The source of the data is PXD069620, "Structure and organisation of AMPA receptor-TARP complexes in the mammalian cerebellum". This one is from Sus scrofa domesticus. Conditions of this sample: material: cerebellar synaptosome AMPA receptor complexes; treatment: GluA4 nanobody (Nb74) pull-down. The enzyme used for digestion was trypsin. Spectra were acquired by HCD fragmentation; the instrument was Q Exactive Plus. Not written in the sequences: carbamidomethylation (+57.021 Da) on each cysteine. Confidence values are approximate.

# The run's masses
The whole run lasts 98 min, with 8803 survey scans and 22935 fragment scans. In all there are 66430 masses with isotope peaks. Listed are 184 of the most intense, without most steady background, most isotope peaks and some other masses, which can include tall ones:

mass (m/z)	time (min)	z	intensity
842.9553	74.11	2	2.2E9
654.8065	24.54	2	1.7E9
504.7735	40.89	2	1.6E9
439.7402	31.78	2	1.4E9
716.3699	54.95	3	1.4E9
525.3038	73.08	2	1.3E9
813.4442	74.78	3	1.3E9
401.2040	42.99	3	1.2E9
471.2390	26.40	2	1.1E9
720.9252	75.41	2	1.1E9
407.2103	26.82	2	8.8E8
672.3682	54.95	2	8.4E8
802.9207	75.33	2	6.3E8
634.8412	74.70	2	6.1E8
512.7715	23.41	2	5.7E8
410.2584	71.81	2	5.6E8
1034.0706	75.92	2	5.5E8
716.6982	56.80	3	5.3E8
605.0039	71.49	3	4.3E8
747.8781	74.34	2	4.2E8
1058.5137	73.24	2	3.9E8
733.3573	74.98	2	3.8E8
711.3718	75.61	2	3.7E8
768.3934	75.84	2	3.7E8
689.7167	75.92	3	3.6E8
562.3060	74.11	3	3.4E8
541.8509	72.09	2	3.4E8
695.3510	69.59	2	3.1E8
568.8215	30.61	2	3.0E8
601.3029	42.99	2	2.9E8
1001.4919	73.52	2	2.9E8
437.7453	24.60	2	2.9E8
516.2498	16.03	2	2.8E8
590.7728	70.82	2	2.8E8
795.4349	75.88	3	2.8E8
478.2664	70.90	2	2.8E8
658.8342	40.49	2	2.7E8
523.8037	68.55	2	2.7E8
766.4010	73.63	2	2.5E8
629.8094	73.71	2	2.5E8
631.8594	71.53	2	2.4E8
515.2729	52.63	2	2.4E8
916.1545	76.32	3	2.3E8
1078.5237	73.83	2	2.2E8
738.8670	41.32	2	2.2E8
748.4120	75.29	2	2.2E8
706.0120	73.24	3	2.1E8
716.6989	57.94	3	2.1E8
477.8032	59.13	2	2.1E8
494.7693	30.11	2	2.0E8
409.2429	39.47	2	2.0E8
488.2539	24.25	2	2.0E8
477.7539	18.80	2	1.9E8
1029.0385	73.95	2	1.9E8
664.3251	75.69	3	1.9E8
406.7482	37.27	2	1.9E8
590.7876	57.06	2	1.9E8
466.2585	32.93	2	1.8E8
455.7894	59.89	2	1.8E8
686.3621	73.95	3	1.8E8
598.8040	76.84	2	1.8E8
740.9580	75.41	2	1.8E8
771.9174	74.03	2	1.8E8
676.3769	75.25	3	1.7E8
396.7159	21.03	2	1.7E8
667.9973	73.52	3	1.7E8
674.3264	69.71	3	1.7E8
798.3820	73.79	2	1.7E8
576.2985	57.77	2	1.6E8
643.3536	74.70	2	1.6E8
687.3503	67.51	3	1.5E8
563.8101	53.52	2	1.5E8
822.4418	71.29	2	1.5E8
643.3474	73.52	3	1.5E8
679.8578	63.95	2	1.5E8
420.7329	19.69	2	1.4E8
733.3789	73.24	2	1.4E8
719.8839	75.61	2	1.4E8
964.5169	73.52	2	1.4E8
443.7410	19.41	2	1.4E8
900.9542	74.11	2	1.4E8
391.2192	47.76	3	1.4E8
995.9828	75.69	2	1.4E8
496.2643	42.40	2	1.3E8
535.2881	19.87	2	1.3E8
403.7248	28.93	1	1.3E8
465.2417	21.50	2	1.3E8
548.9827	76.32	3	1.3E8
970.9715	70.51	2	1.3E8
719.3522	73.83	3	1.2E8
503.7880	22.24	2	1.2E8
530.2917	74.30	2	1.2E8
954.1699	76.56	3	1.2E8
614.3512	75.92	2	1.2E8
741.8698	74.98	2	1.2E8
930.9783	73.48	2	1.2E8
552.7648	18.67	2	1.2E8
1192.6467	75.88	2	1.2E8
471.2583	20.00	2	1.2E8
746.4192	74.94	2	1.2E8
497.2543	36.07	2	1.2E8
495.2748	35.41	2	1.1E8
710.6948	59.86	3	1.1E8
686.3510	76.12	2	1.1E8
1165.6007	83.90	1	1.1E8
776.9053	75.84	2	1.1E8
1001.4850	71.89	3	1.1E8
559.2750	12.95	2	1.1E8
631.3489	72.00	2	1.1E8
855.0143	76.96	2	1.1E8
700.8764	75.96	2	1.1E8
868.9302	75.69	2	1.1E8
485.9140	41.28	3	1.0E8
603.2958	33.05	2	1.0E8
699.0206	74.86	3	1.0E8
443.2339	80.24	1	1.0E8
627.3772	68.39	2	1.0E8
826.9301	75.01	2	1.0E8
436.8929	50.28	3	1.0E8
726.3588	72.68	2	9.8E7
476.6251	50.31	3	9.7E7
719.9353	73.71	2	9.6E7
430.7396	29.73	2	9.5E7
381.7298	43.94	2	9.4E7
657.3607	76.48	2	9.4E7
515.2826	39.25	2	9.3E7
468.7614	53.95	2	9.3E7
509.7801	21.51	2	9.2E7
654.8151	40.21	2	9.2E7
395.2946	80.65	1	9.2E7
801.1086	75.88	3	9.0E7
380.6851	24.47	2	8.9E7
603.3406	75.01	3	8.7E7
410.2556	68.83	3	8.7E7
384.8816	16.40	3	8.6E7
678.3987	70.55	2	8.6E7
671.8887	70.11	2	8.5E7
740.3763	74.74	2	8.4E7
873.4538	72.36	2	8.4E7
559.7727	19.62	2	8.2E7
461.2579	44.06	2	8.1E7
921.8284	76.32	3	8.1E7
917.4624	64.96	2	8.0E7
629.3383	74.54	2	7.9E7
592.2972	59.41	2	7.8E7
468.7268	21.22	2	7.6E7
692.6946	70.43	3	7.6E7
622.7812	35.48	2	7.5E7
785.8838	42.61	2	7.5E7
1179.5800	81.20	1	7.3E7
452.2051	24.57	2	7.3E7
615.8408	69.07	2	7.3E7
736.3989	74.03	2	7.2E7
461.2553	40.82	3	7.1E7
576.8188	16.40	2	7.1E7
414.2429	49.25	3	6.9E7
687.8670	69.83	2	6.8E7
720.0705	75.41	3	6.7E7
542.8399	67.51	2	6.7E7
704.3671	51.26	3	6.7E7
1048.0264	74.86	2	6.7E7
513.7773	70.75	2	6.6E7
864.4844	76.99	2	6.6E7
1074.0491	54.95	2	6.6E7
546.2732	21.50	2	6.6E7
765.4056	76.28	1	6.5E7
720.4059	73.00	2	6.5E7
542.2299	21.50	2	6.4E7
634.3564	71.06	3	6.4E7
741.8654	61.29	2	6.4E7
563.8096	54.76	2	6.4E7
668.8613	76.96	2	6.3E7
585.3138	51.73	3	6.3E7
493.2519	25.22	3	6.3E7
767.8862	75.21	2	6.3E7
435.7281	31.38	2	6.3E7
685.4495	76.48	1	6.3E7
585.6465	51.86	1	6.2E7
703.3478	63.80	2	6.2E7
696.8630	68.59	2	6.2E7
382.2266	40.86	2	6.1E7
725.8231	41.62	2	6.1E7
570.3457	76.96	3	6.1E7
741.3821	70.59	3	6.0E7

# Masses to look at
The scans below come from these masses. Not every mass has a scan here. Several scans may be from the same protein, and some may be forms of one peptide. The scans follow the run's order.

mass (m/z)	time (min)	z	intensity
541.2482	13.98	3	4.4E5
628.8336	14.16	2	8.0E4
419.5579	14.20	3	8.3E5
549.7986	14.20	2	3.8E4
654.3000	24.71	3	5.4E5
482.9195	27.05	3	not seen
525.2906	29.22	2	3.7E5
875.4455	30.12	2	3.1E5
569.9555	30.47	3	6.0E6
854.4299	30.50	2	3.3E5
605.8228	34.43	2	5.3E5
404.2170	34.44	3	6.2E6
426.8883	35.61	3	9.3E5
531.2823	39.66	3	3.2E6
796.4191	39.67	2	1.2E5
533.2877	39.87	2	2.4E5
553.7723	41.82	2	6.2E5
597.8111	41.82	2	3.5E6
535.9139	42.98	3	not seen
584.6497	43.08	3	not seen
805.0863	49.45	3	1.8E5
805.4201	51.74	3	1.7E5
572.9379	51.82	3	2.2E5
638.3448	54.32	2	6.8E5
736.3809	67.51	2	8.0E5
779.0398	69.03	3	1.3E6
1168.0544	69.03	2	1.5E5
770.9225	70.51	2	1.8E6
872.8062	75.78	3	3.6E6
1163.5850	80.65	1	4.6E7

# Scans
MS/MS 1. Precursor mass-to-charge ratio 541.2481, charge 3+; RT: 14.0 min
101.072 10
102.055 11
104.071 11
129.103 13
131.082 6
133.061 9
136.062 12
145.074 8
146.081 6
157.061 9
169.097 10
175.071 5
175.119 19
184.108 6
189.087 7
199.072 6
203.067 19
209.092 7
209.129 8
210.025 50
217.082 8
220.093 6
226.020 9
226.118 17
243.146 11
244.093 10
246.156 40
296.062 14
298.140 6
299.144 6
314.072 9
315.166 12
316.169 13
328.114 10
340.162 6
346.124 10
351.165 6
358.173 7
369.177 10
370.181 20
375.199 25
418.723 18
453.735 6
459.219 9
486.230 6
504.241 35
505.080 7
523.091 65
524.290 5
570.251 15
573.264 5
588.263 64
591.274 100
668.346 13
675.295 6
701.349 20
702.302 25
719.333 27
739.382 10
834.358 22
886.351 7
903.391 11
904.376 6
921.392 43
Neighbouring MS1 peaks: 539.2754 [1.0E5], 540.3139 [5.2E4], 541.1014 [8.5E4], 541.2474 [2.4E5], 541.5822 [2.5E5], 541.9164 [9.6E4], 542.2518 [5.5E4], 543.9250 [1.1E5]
Peak labels: y1 at 175.12, y2 at 246.16, y3 at 375.20, y4 at 504.24, y5 at 591.27, y6 at 719.33, y7 at 834.36, y8 at 921.39, b2 at 243.15, b3 at 358.17, b4 at 459.22, b5 at 588.26, b6 at 701.35, y4-H2O at 486.23, y5-H2O at 573.26, y6-NH3 at 702.30, y6-H2O 2+ at 351.17, b2-NH3 at 226.12, b3-H2O at 340.16, b5-H2O at 570.25, int SD-CO at 175.07, int DT-CO at 189.09, int DT-H2O at 199.07, int SD at 203.07, int DT at 217.08, int DQ at 244.09, int DTE-H2O at 328.11, int DTE at 346.12, immonium Q at 101.07, immonium E at 102.06
Match: NKDTEISDQSEEAR - 99%

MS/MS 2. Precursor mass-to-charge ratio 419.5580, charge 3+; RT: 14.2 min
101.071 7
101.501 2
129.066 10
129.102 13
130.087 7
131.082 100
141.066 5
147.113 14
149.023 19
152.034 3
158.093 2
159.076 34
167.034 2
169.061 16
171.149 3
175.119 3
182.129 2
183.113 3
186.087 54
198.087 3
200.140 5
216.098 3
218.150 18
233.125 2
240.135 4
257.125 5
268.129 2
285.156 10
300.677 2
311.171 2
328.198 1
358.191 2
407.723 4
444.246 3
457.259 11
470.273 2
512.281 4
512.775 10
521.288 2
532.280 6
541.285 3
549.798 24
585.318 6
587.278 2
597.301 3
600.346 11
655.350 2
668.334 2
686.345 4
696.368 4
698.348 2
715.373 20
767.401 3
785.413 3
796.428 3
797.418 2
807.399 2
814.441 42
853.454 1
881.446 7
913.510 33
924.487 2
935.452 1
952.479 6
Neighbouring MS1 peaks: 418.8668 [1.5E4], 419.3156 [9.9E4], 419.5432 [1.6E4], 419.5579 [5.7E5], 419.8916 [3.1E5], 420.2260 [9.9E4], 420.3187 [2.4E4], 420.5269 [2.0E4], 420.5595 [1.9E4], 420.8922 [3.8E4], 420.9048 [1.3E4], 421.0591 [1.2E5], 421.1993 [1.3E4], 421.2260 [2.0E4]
Peak labels: y1 at 147.11, y2 at 218.15, y4 at 444.25, y5 at 600.35, y5 2+ at 300.68, y6 at 715.37, y6 2+ at 358.19, y7 at 814.44, y7 2+ at 407.72, y8 at 913.51, y8 2+ at 457.26, y9 2+ at 521.29, y10 2+ at 549.80, y11 2+ at 585.32, b2 at 159.08, b3 at 216.10, y1-H2O at 129.10, y1-NH3 at 130.09, y2-H2O at 200.14, y6-NH3 at 698.35, y7-H2O at 796.43, y7-NH3 at 797.42, y9-H2O 2+ at 512.28, y9-NH3 2+ at 512.78, y10-NH3 2+ at 541.29, b2-H2O at 141.07, b3-H2O at 198.09, a2 at 131.08, int AG at 129.07, int GQ-CO at 158.09, int GQ at 186.09, int AGQ at 257.13, int GQV at 285.16, int VVDR at 470.27, immonium Q at 101.07
Match: SAGQVVDRPEAK - 99%

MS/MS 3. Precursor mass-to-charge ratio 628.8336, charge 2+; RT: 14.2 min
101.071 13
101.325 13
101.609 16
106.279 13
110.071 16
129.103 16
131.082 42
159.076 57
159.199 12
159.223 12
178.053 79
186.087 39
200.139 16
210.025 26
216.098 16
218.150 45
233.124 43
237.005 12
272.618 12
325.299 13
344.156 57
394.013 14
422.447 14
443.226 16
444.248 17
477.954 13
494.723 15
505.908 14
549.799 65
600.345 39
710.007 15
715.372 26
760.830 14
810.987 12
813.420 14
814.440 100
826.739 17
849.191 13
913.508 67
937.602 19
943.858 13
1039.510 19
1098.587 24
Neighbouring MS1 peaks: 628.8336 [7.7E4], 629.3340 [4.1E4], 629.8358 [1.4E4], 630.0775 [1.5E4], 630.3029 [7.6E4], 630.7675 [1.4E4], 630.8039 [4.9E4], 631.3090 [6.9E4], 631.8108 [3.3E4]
Same neutral mass as scan 2, in a different charge state and at about the same time. Recurring here: scan 2's b3, y2, y4, y5, y6, y7, y8 and y10 2+.
Peak labels: y2 at 218.15, y4 at 444.25, y5 at 600.35, y6 at 715.37, y7 at 814.44, y8 at 913.51, y10 at 1098.59, y10 2+ at 549.80, b2 at 159.08, b3 at 216.10, b4 at 344.16, b5 at 443.23, b8 at 813.42, b10 at 1039.51, y1-H2O at 129.10, y2-H2O at 200.14, a2 at 131.08, int GQ at 186.09, immonium Q at 101.07
Match: SAGQVVDRPEAK - 99%

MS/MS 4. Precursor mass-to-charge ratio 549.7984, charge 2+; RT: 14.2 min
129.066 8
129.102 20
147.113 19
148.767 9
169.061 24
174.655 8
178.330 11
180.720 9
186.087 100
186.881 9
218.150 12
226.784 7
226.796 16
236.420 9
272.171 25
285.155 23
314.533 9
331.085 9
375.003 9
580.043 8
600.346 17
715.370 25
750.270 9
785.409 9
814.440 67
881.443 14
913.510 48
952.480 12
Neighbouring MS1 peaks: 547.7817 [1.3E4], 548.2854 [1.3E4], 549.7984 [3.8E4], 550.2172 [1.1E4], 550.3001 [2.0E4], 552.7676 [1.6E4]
Against scan 2, this peptide measures about 158.07 Da lighter. The two peak together, so the shorter may have broken off the longer in the ion source. Shared peaks include that scan's y1, y2, y5, y6, y7 and y8.
Peak labels: y1 at 147.11, y2 at 218.15, y5 at 600.35, y6 at 715.37, y7 at 814.44, y8 at 913.51, b2 at 186.09, b3 at 285.16, b8 at 881.44, b9 at 952.48, y1-H2O at 129.10, b2-NH3 at 169.06
Match: GQVVDRPEAK - 99%

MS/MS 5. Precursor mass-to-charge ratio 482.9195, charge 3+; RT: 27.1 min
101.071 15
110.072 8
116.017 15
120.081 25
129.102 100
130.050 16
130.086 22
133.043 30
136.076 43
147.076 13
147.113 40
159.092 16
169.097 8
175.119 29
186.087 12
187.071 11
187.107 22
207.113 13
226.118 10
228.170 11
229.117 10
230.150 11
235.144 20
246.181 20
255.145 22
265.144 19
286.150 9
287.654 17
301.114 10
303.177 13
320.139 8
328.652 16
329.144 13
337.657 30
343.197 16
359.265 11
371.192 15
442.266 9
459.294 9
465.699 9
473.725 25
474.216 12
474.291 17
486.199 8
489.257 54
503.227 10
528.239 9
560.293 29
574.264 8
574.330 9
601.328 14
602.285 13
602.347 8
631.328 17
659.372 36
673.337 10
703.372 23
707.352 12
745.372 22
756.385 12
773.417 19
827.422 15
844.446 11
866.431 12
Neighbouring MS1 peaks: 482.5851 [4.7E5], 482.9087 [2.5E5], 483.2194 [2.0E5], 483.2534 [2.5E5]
Peak labels: y1 at 147.11, y2 at 246.18, y3 at 359.27, y4 at 474.29, y5 at 602.35, y6 at 659.37, y7 at 773.42, y8 at 844.45, b2 at 228.17, b3 at 343.20, b4 at 442.27, b6 at 673.34, y1-H2O at 129.10, y1-NH3 at 130.09, y7-NH3 at 756.39, y8-NH3 at 827.42, int GQD at 301.11, int KDVC at 503.23, immonium Q at 101.07, immonium C(cam) at 133.04
Match: VKDVCANGQDLVK as its M+1 isotope - 99%

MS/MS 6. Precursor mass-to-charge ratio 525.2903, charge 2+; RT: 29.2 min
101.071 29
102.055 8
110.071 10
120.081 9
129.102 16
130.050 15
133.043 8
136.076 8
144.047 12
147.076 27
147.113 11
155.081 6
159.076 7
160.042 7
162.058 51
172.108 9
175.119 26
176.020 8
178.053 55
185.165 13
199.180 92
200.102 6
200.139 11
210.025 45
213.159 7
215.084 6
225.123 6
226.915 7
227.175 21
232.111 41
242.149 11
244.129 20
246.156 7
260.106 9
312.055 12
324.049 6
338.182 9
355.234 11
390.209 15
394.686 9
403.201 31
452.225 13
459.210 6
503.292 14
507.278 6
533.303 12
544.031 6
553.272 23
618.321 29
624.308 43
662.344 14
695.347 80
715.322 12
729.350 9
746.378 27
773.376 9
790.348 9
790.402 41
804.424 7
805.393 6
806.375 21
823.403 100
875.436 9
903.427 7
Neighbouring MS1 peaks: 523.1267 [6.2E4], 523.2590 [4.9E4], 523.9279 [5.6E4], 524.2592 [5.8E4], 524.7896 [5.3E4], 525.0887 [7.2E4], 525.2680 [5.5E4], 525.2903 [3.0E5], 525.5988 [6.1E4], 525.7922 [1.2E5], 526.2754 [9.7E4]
Peak labels: y1 at 175.12, y2 at 338.18, y3 at 452.23, y4 at 553.27, y5 at 624.31, y6 at 695.35, y7 at 823.40, b2 at 227.18, b3 at 355.23, y7-H2O at 805.39, y7-NH3 at 806.38, y7-H2O 2+ at 403.20, a2 at 199.18, int AAT at 244.13, immonium Q at 101.07, immonium Y at 136.08
Match: LIQAATNYR - 99%
Probable co-eluting peptide: AKEEQELQDIQSR (3+), giving b2 at 200.14, y3 at 390.21, y4 at 503.29, y5 at 618.32, b6 at 715.32, y6 at 746.38

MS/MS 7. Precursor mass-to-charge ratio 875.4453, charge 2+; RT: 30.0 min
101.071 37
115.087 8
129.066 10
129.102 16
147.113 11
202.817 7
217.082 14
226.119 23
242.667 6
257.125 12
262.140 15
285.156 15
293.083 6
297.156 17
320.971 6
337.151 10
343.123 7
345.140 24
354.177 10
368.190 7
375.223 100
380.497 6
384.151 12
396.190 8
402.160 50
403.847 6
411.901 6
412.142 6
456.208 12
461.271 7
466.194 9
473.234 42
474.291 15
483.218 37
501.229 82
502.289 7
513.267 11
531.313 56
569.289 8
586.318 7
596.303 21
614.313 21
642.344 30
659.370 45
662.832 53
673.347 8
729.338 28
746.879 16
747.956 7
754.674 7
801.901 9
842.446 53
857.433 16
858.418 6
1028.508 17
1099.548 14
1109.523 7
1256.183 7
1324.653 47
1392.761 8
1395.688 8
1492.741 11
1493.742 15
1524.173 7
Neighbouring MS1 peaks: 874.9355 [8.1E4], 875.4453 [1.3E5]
Peak labels: y10 at 842.45, y12 at 1028.51, y13 at 1099.55, y14 2+ at 614.31, y15 at 1324.65, y15 2+ at 662.83, y16 at 1395.69, y17 at 1492.74, y17 2+ at 746.88, b2 at 129.07, b3 at 257.13, b4 at 354.18, y18-H2O 2+ at 801.90, b4-NH3 at 337.15, a2 at 101.07, int AQP at 297.16, int AQPA at 368.19, int PQAGE at 483.22, y17 iso1 at 1493.74
Match: GAQPAPQAGEPGSGLGAGAR as its M+1 isotope - 90%

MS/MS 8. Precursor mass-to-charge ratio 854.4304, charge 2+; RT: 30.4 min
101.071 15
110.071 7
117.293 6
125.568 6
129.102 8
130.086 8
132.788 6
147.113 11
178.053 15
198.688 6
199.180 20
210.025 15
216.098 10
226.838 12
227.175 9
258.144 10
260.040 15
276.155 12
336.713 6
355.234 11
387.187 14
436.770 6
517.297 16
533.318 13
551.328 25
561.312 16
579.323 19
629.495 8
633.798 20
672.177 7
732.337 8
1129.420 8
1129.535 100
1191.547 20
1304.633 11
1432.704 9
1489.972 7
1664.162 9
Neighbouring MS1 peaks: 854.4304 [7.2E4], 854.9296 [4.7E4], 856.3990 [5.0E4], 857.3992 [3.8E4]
Peak labels: y1 at 147.11, y2 at 276.16, y4 at 517.30, y10 at 1129.54, y11 2+ at 633.80, b2 at 227.18, b3 at 355.23, b5 at 579.32, b13 at 1432.70, y1-H2O at 129.10, y1-NH3 at 130.09, y2-H2O at 258.14, y3-NH3 at 387.19, y13-H2O 2+ at 732.34, b5-H2O at 561.31, a2 at 199.18, a5 at 551.33, int QS at 216.10, immonium Q at 101.07, immonium H at 110.07
Match: LIQSHPEAAEDLQEK - 99%

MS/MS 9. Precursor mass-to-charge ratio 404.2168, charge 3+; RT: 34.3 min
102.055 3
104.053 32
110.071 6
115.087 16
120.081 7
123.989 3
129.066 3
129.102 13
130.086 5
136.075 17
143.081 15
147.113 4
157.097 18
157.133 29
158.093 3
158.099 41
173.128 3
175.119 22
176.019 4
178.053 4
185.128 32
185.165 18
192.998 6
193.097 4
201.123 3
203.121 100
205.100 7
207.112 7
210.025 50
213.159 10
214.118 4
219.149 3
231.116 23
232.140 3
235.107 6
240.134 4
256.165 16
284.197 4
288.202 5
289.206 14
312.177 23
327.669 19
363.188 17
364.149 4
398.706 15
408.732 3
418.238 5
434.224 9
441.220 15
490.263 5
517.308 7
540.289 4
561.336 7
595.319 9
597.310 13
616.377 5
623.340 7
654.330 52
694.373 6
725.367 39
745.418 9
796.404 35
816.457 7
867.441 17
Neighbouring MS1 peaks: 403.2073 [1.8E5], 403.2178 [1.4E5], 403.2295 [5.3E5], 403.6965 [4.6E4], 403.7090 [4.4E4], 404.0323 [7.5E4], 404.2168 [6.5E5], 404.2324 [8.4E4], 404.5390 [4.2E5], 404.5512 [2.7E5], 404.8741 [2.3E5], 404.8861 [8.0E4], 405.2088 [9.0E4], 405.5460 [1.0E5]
Peak labels: y1 at 175.12, y2 at 312.18, y3 at 441.22, y4 at 540.29, y5 at 597.31, y6 at 654.33, y6 2+ at 327.67, y7 at 725.37, y7 2+ at 363.19, y8 at 796.40, y8 2+ at 398.71, y9 at 867.44, y9 2+ at 434.22, b2 at 231.12, y1-NH3 at 158.09, a2 at 203.12, int AA-CO at 115.09, int AG at 129.07, int GV-CO at 129.10, int AA at 143.08, int GV at 157.10, int LA-CO at 157.13, int LA at 185.13, int VL-CO at 185.17, int VL at 213.16, int AAA at 214.12, int LAA at 256.17, int VLA at 284.20, immonium E at 102.06, immonium M at 104.05, immonium H at 110.07
Match: MVLAAAGGVEHR - 99%

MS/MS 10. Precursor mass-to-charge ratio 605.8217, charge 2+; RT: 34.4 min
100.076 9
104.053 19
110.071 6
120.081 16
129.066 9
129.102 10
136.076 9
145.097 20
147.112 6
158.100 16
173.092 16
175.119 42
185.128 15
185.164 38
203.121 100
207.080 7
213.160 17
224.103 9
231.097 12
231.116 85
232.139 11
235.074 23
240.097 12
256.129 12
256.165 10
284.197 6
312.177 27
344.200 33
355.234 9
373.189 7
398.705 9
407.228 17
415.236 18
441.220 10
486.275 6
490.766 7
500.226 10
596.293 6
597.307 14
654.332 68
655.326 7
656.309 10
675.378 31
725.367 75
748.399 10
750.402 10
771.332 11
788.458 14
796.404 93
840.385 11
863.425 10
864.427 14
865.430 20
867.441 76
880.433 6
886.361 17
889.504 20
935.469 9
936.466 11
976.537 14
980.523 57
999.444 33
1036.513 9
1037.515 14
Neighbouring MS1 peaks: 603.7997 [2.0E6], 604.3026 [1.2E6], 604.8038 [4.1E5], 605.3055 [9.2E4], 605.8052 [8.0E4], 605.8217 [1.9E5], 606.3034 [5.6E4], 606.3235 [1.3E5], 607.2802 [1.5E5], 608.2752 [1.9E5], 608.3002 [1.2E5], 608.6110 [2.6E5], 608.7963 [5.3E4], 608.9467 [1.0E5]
Same neutral mass as scan 9, at another charge and at about the same time. Shared peaks include scan 9's y2, y3, y5, y6, y7, y8, y8 2+ and y9.
Peak labels: y1 at 175.12, y2 at 312.18, y3 at 441.22, y5 at 597.31, y6 at 654.33, y7 at 725.37, y8 at 796.40, y8 2+ at 398.71, y9 at 867.44, y10 at 980.52, y10 2+ at 490.77, b2 at 231.12, b3 at 344.20, b4 at 415.24, b5 at 486.28, b11 at 1036.51, a2 at 203.12, int AG at 129.07, int LA at 185.13, int VL-CO at 185.16, int VL at 213.16, int LAA at 256.17, int VLA at 284.20, int VLAA at 355.23, immonium M at 104.05, immonium H at 110.07
Match: MVLAAAGGVEHR - 99%

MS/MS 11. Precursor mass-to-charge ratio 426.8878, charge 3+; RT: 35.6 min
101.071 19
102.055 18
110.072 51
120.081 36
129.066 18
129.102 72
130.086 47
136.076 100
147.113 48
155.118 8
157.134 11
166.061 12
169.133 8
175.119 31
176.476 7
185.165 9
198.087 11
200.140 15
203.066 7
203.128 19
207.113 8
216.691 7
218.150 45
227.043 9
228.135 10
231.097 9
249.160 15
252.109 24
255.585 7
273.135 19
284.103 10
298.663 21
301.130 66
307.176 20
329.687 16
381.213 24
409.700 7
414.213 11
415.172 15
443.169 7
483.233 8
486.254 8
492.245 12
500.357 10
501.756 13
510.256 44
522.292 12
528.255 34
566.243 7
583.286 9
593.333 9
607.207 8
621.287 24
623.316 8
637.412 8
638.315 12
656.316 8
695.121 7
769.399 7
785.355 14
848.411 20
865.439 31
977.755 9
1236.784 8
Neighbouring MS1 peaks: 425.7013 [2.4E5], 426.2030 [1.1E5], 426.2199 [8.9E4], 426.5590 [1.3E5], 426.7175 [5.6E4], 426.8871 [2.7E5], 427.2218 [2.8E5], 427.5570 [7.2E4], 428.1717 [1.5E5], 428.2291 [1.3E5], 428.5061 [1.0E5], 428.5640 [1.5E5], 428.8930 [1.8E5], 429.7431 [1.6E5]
Peak labels: y1 at 147.11, y2 at 218.15, y3 at 381.21, y4 at 510.26, y5 at 638.32, y7 at 865.44, y8 2+ at 501.76, y9 2+ at 583.29, b3 at 414.21, b4 at 528.26, b6 at 769.40, y1-H2O at 129.10, y1-NH3 at 130.09, y2-H2O at 200.14, y4-H2O at 492.25, y5-NH3 at 621.29, y7-NH3 at 848.41, a2 at 249.16, int NL at 228.14, int HN at 252.11, int YH-CO at 273.14, int YH at 301.13, int YHN at 415.17, immonium Q at 101.07, immonium E at 102.06, immonium H at 110.07, immonium Y at 136.08
Match: LYHNLQEYAK - 99%

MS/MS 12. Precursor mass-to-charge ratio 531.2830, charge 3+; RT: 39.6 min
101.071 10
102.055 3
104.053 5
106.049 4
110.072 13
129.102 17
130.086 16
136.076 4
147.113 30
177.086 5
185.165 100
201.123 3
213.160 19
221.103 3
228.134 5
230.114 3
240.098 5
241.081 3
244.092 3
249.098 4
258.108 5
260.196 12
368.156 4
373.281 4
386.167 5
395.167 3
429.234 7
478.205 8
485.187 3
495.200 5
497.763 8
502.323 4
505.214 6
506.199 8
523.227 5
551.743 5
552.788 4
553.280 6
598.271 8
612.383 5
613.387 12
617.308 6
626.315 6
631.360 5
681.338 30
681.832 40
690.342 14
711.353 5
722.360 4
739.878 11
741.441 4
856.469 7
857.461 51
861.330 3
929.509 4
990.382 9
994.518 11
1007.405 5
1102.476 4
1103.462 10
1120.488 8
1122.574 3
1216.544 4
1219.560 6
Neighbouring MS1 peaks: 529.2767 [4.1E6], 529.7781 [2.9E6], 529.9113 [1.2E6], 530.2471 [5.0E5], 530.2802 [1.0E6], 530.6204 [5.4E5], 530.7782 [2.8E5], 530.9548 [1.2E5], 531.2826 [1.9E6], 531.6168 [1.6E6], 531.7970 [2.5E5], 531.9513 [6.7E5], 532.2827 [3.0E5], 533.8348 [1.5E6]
Peak labels: y1 at 147.11, y2 at 260.20, y3 at 373.28, y4 at 502.32, y5 at 631.36, y7 at 857.46, y7 2+ at 429.23, y8 at 994.52, y8 2+ at 497.76, y9 at 1122.57, y10 2+ at 626.32, y11 2+ at 690.34, y12 2+ at 739.88, b2 at 213.16, b10 at 1219.56, y1-H2O at 129.10, y1-NH3 at 130.09, y9-H2O 2+ at 552.79, y9-NH3 2+ at 553.28, y10-H2O 2+ at 617.31, y11-H2O 2+ at 681.34, y11-NH3 2+ at 681.83, a2 at 185.17, int VQ at 228.13, int QE-CO at 230.11, int QE-H2O at 240.10, int QE at 258.11, int QEQ-H2O at 368.16, int QEQ at 386.17, int EQH at 395.17, int PEEE at 485.19, int QEQH at 523.23, int PEEEL at 598.27, int PEEELI at 711.35, immonium Q at 101.07, immonium E at 102.06, immonium H at 110.07
Match: LVQEQHPEEELIK - 99%

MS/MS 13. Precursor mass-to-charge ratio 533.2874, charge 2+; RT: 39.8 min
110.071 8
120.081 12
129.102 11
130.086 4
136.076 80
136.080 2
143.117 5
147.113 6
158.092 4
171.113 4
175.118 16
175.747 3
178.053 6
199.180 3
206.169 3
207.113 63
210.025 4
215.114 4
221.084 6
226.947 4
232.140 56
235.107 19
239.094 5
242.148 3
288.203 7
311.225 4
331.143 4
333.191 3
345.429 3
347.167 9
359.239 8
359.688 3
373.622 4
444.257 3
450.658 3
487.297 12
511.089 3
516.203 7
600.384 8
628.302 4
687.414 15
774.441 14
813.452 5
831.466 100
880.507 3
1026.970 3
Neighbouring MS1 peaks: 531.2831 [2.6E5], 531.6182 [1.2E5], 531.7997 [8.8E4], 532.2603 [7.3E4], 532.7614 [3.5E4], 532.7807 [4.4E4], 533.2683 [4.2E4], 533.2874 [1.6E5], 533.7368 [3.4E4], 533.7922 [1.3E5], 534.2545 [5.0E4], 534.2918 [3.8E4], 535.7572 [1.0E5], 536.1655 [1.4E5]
Peak labels: y1 at 175.12, y2 at 288.20, y3 at 359.24, y4 at 487.30, y5 at 600.38, y6 at 687.41, y7 at 774.44, y8 at 831.47, b2 at 235.11, y1-NH3 at 158.09, y8-H2O at 813.45, a2 at 207.11, int IQ at 242.15, immonium Y at 136.08
Match: AYGSSIQALR - 99%

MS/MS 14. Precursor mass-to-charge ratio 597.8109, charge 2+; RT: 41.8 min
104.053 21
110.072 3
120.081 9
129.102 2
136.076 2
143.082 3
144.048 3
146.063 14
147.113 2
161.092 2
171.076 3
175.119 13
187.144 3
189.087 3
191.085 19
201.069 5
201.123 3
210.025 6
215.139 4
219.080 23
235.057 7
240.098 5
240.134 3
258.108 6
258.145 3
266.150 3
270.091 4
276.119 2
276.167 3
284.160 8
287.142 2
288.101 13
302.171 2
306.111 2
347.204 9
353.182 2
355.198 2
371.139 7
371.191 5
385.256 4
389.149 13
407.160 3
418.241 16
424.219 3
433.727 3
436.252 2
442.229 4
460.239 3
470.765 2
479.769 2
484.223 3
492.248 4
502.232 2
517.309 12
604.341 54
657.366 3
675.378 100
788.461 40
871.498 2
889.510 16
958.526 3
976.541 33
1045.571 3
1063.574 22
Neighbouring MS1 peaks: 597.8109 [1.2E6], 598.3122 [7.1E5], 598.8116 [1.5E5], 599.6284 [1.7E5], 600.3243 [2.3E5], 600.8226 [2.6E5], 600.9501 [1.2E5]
Peak labels: y1 at 175.12, y2 at 276.17, y3 at 347.20, y4 at 418.24, y5 at 517.31, y6 at 604.34, y7 at 675.38, y8 at 788.46, y9 at 889.51, y10 at 976.54, y11 at 1063.57, b2 at 219.08, b3 at 306.11, b4 at 407.16, y7-H2O at 657.37, y9-H2O at 871.50, y9-H2O 2+ at 436.25, y10-H2O at 958.53, y10-H2O 2+ at 479.77, y11-H2O at 1045.57, b2-H2O at 201.07, b3-H2O at 288.10, b4-H2O at 389.15, b5-H2O at 502.23, a2 at 191.09, int AA at 143.08, int ST-CO at 161.09, int ST-H2O at 171.08, int TL-CO at 187.14, int ST at 189.09, int TL at 215.14, int ASV-H2O at 240.13, int SST-H2O at 258.11, int ASV at 258.15, int SST at 276.12, int STL-H2O at 284.16, int STL at 302.17, immonium M at 104.05
Match: MSSTLASVAATR - 99%

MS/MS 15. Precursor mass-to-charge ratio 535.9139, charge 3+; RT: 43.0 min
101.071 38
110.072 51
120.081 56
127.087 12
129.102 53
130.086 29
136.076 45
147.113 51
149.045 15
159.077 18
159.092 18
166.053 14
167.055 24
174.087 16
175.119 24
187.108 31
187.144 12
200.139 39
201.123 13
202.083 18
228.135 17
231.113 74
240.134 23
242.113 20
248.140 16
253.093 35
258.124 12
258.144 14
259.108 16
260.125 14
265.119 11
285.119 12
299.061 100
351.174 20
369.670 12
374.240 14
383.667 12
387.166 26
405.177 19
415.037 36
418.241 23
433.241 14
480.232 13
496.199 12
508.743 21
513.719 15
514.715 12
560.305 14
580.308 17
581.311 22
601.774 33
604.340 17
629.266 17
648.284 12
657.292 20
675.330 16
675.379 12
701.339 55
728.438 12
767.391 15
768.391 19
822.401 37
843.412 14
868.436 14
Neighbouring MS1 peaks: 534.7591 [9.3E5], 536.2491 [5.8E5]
Peak labels: y1 at 147.11, y3 at 374.24, y5 at 560.31, y6 at 675.33, y7 at 822.40, y8 2+ at 480.23, y9 2+ at 508.74, y11 2+ at 601.77, y1-H2O at 129.10, y1-NH3 at 130.09, y12-NH3 2+ at 657.29, b2-H2O at 258.12, b2-NH3 at 259.11, b3-NH3 at 387.17, b6-H2O at 629.27, b7-H2O 2+ at 383.67, b9-H2O 2+ at 514.72, a1 at 101.07, a2 at 248.14, immonium H at 110.07, immonium F at 120.08
Match: QFQDAGHFDADNIK - 99%

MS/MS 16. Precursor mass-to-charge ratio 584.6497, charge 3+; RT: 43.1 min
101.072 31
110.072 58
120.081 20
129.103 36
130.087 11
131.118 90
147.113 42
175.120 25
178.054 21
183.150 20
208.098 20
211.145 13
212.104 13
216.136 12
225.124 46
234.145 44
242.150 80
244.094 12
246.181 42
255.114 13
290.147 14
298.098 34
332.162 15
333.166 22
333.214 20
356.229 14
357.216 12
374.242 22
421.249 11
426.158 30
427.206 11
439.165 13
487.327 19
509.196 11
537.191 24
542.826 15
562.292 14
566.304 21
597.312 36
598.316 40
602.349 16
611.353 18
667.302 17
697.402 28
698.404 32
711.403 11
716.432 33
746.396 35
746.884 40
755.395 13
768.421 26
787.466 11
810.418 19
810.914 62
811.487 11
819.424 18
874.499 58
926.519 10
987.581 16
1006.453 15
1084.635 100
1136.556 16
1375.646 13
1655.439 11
Peak labels: y1 at 147.11, y2 at 246.18, y3 at 374.24, y4 at 487.33, y6 at 716.43, y7 at 787.47, y8 at 874.50, y9 at 987.58, y10 at 1084.64, y10 2+ at 542.83, y11 2+ at 611.35, y13 2+ at 755.40, y14 2+ at 819.42, b2 at 242.15, b5 at 667.30, b10 at 1136.56, y1-H2O at 129.10, y1-NH3 at 130.09, y3-H2O at 356.23, y3-NH3 at 357.22, y11-H2O 2+ at 602.35, y13-H2O 2+ at 746.40, y13-NH3 2+ at 746.88, y14-H2O 2+ at 810.42, y14-NH3 2+ at 810.91, b2-NH3 at 225.12, int PL-CO at 183.15, int PL at 211.15, int CH at 298.10, int QCH at 426.16, int PLSATQ at 598.32, immonium Q at 101.07, immonium H at 110.07
Match: LQQCHPLSATQIQVK as its M+1 isotope - 99%

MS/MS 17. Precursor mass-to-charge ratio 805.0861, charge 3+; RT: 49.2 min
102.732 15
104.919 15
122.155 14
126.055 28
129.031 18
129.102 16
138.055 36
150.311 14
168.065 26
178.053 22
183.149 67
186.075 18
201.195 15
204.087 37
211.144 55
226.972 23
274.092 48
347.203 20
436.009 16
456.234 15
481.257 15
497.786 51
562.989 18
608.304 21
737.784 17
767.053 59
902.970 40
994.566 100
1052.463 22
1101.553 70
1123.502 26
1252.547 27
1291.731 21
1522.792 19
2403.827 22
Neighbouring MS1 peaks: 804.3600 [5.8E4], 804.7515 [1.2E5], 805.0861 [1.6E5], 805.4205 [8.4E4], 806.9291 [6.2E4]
Peak labels: y3 at 347.20, y9 at 994.57, y9 2+ at 497.79, y12 at 1291.73, y17 2+ at 902.97, y22 2+ at 1101.55, y23 3+ at 767.05, b2 at 211.14, b7 at 608.30, a2 at 183.15
Match: LPPGDGAPASEEPSLPPKPVETAR as its M+1 isotope - 60%; or another sequence or form - 40%

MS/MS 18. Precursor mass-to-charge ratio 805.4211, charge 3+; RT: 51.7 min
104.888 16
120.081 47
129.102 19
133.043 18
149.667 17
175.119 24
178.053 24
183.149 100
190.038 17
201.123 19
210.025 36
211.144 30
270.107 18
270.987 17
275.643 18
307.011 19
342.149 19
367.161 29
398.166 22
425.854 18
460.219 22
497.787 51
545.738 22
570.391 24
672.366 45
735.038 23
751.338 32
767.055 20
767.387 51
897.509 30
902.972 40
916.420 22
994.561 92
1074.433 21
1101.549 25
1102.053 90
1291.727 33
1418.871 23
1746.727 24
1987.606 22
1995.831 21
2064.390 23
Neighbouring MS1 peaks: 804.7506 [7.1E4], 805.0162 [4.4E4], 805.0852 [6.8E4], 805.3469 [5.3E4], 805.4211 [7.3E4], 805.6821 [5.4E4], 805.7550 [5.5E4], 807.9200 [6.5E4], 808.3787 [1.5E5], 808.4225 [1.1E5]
Peak labels: y1 at 175.12, y6 at 672.37, y8 at 897.51, y9 at 994.56, y9 2+ at 497.79, y12 at 1291.73, y17 2+ at 902.97, y22 2+ at 1101.55, y23 3+ at 767.06, b2 at 211.14, a2 at 183.15, int PGD at 270.11, int PPGD at 367.16, int PGDGA at 398.17, y23 3+ iso1 at 767.39, y22 2+ iso1 at 1102.05
Match: LPPGDGAPASEEPSLPPKPVETAR as its M+2 isotope - 90%

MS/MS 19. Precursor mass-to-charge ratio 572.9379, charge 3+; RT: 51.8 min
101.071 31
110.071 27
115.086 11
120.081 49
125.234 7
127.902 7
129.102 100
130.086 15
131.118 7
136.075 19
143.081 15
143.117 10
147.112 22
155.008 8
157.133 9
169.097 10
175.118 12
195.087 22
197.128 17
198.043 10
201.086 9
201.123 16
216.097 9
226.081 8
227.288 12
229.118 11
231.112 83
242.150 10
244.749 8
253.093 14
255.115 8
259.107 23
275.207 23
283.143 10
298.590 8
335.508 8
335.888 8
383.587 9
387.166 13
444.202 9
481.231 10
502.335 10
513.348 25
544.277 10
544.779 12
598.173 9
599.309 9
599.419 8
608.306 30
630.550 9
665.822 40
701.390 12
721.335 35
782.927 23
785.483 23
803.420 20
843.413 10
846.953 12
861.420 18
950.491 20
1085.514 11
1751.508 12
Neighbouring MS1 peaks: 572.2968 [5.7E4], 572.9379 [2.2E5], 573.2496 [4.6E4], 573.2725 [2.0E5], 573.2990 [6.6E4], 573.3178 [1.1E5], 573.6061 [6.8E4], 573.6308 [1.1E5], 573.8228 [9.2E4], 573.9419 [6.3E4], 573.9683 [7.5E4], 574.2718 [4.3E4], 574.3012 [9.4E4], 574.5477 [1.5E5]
Peak labels: y1 at 147.11, y2 at 275.21, y4 at 502.34, y7 at 803.42, y8 at 950.49, y9 2+ at 544.28, y11 2+ at 608.31, y12 2+ at 665.82, b2 at 259.11, b3 at 387.17, y1-H2O at 129.10, y1-NH3 at 130.09, y11-H2O 2+ at 599.31, y13-NH3 2+ at 721.34, a2 at 231.11, immonium Q at 101.07, immonium H at 110.07, immonium F at 120.08, y9 2+ iso1 at 544.78
Match: [Gln->pyro-Glu]-QFQDAGHFDADNIKK - 99%

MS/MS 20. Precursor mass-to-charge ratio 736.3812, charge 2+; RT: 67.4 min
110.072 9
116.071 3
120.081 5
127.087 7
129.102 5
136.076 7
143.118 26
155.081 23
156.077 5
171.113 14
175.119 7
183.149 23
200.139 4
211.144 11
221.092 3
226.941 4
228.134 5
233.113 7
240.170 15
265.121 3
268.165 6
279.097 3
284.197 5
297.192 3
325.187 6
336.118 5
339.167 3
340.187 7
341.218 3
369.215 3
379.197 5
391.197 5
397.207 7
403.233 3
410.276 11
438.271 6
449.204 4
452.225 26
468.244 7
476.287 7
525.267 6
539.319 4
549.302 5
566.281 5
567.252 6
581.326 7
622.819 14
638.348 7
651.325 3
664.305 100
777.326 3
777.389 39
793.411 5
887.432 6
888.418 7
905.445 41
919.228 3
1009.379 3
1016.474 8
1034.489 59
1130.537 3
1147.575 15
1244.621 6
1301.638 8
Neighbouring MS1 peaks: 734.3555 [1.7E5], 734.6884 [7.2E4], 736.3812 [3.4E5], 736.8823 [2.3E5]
Peak labels: y1 at 175.12, y3 at 452.23, y4 at 567.25, y5 at 664.31, y6 at 777.39, y7 at 905.45, y8 at 1034.49, y9 at 1147.58, y10 at 1244.62, y10 2+ at 622.82, y11 at 1301.64, y11 2+ at 651.33, b2 at 171.11, b3 at 228.13, b4 at 325.19, b5 at 438.27, y7-H2O at 887.43, y7-NH3 at 888.42, y8-H2O at 1016.47, b6-H2O at 549.30, a2 at 143.12, a3 at 200.14, a4 at 297.19, a5 at 410.28, int GP-CO at 127.09, int GP at 155.08, int PI-CO at 183.15, int PI at 211.14, int LGP at 268.17, int DY at 279.10, int PIE at 340.19, int GPIE at 397.21, int PIEQ at 468.24, int PIEQL at 581.33, immonium Y at 136.08
Match: GLGPIEQLPDYNR - 99%

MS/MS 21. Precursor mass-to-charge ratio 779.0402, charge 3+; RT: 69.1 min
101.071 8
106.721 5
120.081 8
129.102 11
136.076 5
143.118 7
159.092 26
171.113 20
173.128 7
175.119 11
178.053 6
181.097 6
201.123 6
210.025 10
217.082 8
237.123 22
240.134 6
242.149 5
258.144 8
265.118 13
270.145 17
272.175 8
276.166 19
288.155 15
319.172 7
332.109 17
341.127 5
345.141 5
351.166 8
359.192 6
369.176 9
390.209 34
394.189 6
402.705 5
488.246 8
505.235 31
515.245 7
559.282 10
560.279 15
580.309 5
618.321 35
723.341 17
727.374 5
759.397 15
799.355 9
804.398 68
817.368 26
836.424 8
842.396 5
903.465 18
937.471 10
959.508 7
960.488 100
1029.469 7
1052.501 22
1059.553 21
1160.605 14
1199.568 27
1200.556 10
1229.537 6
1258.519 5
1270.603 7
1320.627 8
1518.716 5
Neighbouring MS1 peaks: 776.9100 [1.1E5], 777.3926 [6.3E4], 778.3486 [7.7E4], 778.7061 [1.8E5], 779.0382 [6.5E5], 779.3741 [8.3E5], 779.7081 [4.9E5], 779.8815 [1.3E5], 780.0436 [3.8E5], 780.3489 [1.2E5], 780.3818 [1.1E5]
Peak labels: y1 at 175.12, y3 at 319.17, y4 at 390.21, y5 at 505.24, y6 at 618.32, y7 at 804.40, y7 2+ at 402.71, y8 at 903.47, y9 at 960.49, y10 at 1059.55, y11 at 1160.61, y12 at 1320.63, b2 at 171.11, b3 at 258.14, b5 at 515.25, b8 at 817.37, y7-NH3 2+ at 394.19, b3-H2O at 240.13, b4-H2O at 369.18, b8-H2O at 799.36, a2 at 143.12, int TV-CO at 173.13, int TV at 201.12, int SE at 217.08, int SEQ at 345.14, immonium Q at 101.07, immonium W at 159.09
Match: VASEQSSQPTCTVGVWIDAGSR - 99%

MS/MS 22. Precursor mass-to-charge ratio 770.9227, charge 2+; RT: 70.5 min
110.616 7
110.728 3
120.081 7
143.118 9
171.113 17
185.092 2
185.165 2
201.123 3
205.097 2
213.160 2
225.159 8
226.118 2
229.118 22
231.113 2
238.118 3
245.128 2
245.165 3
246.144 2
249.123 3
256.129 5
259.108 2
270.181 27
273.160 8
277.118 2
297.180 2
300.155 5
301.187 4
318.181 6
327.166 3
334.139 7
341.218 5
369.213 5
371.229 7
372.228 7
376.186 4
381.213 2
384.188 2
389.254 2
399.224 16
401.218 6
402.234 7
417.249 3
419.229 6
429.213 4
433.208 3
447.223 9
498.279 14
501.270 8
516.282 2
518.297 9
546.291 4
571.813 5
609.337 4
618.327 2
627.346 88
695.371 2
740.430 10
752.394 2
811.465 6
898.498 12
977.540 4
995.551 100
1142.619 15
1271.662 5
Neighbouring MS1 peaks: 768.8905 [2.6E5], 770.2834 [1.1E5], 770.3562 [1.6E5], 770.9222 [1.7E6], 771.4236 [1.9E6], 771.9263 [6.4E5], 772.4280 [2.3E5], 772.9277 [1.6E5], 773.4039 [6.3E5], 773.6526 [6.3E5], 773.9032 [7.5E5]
Peak labels: y3 at 301.19, y4 at 402.23, y6 at 627.35, y7 at 740.43, y8 at 811.47, y9 at 898.50, y10 at 995.55, y10 2+ at 498.28, y11 at 1142.62, y11 2+ at 571.81, y12 at 1271.66, b2 at 171.11, b3 at 270.18, b4 at 399.22, b5 at 546.29, y6-H2O at 609.34, y10-H2O at 977.54, b4-H2O at 381.21, a2 at 143.12, a4 at 371.23, a5 at 518.30, int PS at 185.09, int LV-CO at 185.17, int VE-CO at 201.12, int LV at 213.16, int PQ at 226.12, int VE at 229.12, int PSA-H2O at 238.12, int FP at 245.13, int EF-CO at 249.12, int PSA at 256.13, int EF-H2O at 259.11, int EF at 277.12, int PQT at 327.17, int PSAI at 369.21, int VEF at 376.19, int PQTG at 384.19, immonium F at 120.08
Match: GLVEFPSAIPQTGPK - 99%

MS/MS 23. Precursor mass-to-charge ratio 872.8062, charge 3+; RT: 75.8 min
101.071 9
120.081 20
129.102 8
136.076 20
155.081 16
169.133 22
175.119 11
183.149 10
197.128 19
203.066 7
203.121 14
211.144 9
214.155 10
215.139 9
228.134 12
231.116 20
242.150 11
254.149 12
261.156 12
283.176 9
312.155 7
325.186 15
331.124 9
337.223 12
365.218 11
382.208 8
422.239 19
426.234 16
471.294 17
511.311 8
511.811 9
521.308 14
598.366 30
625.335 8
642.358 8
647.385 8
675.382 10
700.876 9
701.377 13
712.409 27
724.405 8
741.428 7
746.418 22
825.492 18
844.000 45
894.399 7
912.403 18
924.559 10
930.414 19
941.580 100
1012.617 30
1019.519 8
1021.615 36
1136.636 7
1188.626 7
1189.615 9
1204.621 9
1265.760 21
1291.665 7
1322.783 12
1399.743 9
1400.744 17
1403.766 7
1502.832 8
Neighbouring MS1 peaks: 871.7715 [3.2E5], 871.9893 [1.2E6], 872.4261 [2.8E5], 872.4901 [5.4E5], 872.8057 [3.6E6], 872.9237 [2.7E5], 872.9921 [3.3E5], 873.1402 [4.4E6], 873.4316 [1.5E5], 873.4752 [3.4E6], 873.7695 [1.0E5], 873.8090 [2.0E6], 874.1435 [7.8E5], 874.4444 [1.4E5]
Peak labels: y2 at 261.16, y4 at 521.31, y8 at 941.58, y8 2+ at 471.29, y9 at 1012.62, y12 at 1265.76, y13 at 1322.78, y17 2+ at 844.00, b2 at 203.07, b3 at 331.12, b10 at 930.41, y1-H2O at 129.10, y8-NH3 at 924.56, b10-H2O at 912.40, int GVA at 228.13, int GVP at 254.15, int GPLG at 325.19, int PGPL at 365.22, int PGPLG at 422.24, int PATGV at 426.23, immonium Q at 101.07, immonium F at 120.08
Match: SDQSSPATGVPGPLGPGVAPPLLFLNK - 90%

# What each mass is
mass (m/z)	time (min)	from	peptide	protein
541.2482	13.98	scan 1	NKDTEISDQSEEAR	RTN1
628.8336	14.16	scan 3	SAGQVVDRPEAK	RTN1
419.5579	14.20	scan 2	SAGQVVDRPEAK	RTN1
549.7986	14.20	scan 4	GQVVDRPEAK	RTN1
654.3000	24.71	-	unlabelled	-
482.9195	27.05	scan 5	VKDVCANGQDLVK as its M+1 isotope	SPTAN1
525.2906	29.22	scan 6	LIQAATNYR	MPDU1
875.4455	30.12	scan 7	GAQPAPQAGEPGSGLGAGAR as its M+1 isotope	RTN1
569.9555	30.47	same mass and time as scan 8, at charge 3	LIQSHPEAAEDLQEK	SPTAN1
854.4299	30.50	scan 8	LIQSHPEAAEDLQEK	SPTAN1
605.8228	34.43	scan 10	MVLAAAGGVEHR	UQCRC1
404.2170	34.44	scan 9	MVLAAAGGVEHR	UQCRC1
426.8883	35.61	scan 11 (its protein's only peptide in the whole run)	LYHNLQEYAK	Aspartate beta-hydroxylase domain-containing protein 2 (A0A4X1SIG7) (rests on one peptide)
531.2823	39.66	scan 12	LVQEQHPEEELIK	SPTAN1
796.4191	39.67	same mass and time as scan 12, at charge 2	LVQEQHPEEELIK	SPTAN1
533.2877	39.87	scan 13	AYGSSIQALR	SPTAN1
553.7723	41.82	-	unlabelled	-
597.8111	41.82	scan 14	MSSTLASVAATR	UQCRC1
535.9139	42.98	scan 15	QFQDAGHFDADNIK	SPTAN1
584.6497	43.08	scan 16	LQQCHPLSATQIQVK as its M+1 isotope	SPTAN1
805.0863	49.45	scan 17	LPPGDGAPASEEPSLPPKPVETAR as its M+1 isotope (uncertain)	RTN1, if the peptide is right
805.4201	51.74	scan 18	LPPGDGAPASEEPSLPPKPVETAR as its M+2 isotope	RTN1
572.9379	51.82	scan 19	[Gln->pyro-Glu]-QFQDAGHFDADNIKK	SPTAN1
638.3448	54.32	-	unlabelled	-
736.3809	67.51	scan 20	GLGPIEQLPDYNR	UQCRC1
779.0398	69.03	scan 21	VASEQSSQPTCTVGVWIDAGSR	UQCRC1
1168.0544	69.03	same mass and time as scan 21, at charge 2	VASEQSSQPTCTVGVWIDAGSR	UQCRC1
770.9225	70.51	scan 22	GLVEFPSAIPQTGPK	RTN1
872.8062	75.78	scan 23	SDQSSPATGVPGPLGPGVAPPLLFLNK	RTN1
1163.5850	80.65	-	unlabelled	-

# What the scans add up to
- Scans 1, 2, 3, 4, 7, 18, 22 and 23: 7 peptides of Reticulon (RTN1, A0A8D1RQW0). These scans cover residues 37-56, 224-237, 376-387 and 515-580 of its 770 residues. Scan 17 may belong here too.
- Scans 5, 8, 12, 13, 15, 16 and 19: 7 peptides of Spectrin alpha chain, non-erythrocytic 1 (SPTAN1, A0A8D1ZZX4). These scans cover residues 227-239, 333-347, 755-769, 953-962, 1311-1325 and 1943-1955 of its 2510 residues.
- Scans 9, 10, 14, 20 and 21: 4 peptides of Cytochrome b-c1 complex subunit 1, mitochondrial (UQCRC1, A0A8D1W7V9). These scans cover residues 60-81, 230-241, 371-382 and 505-517 of its 527 residues.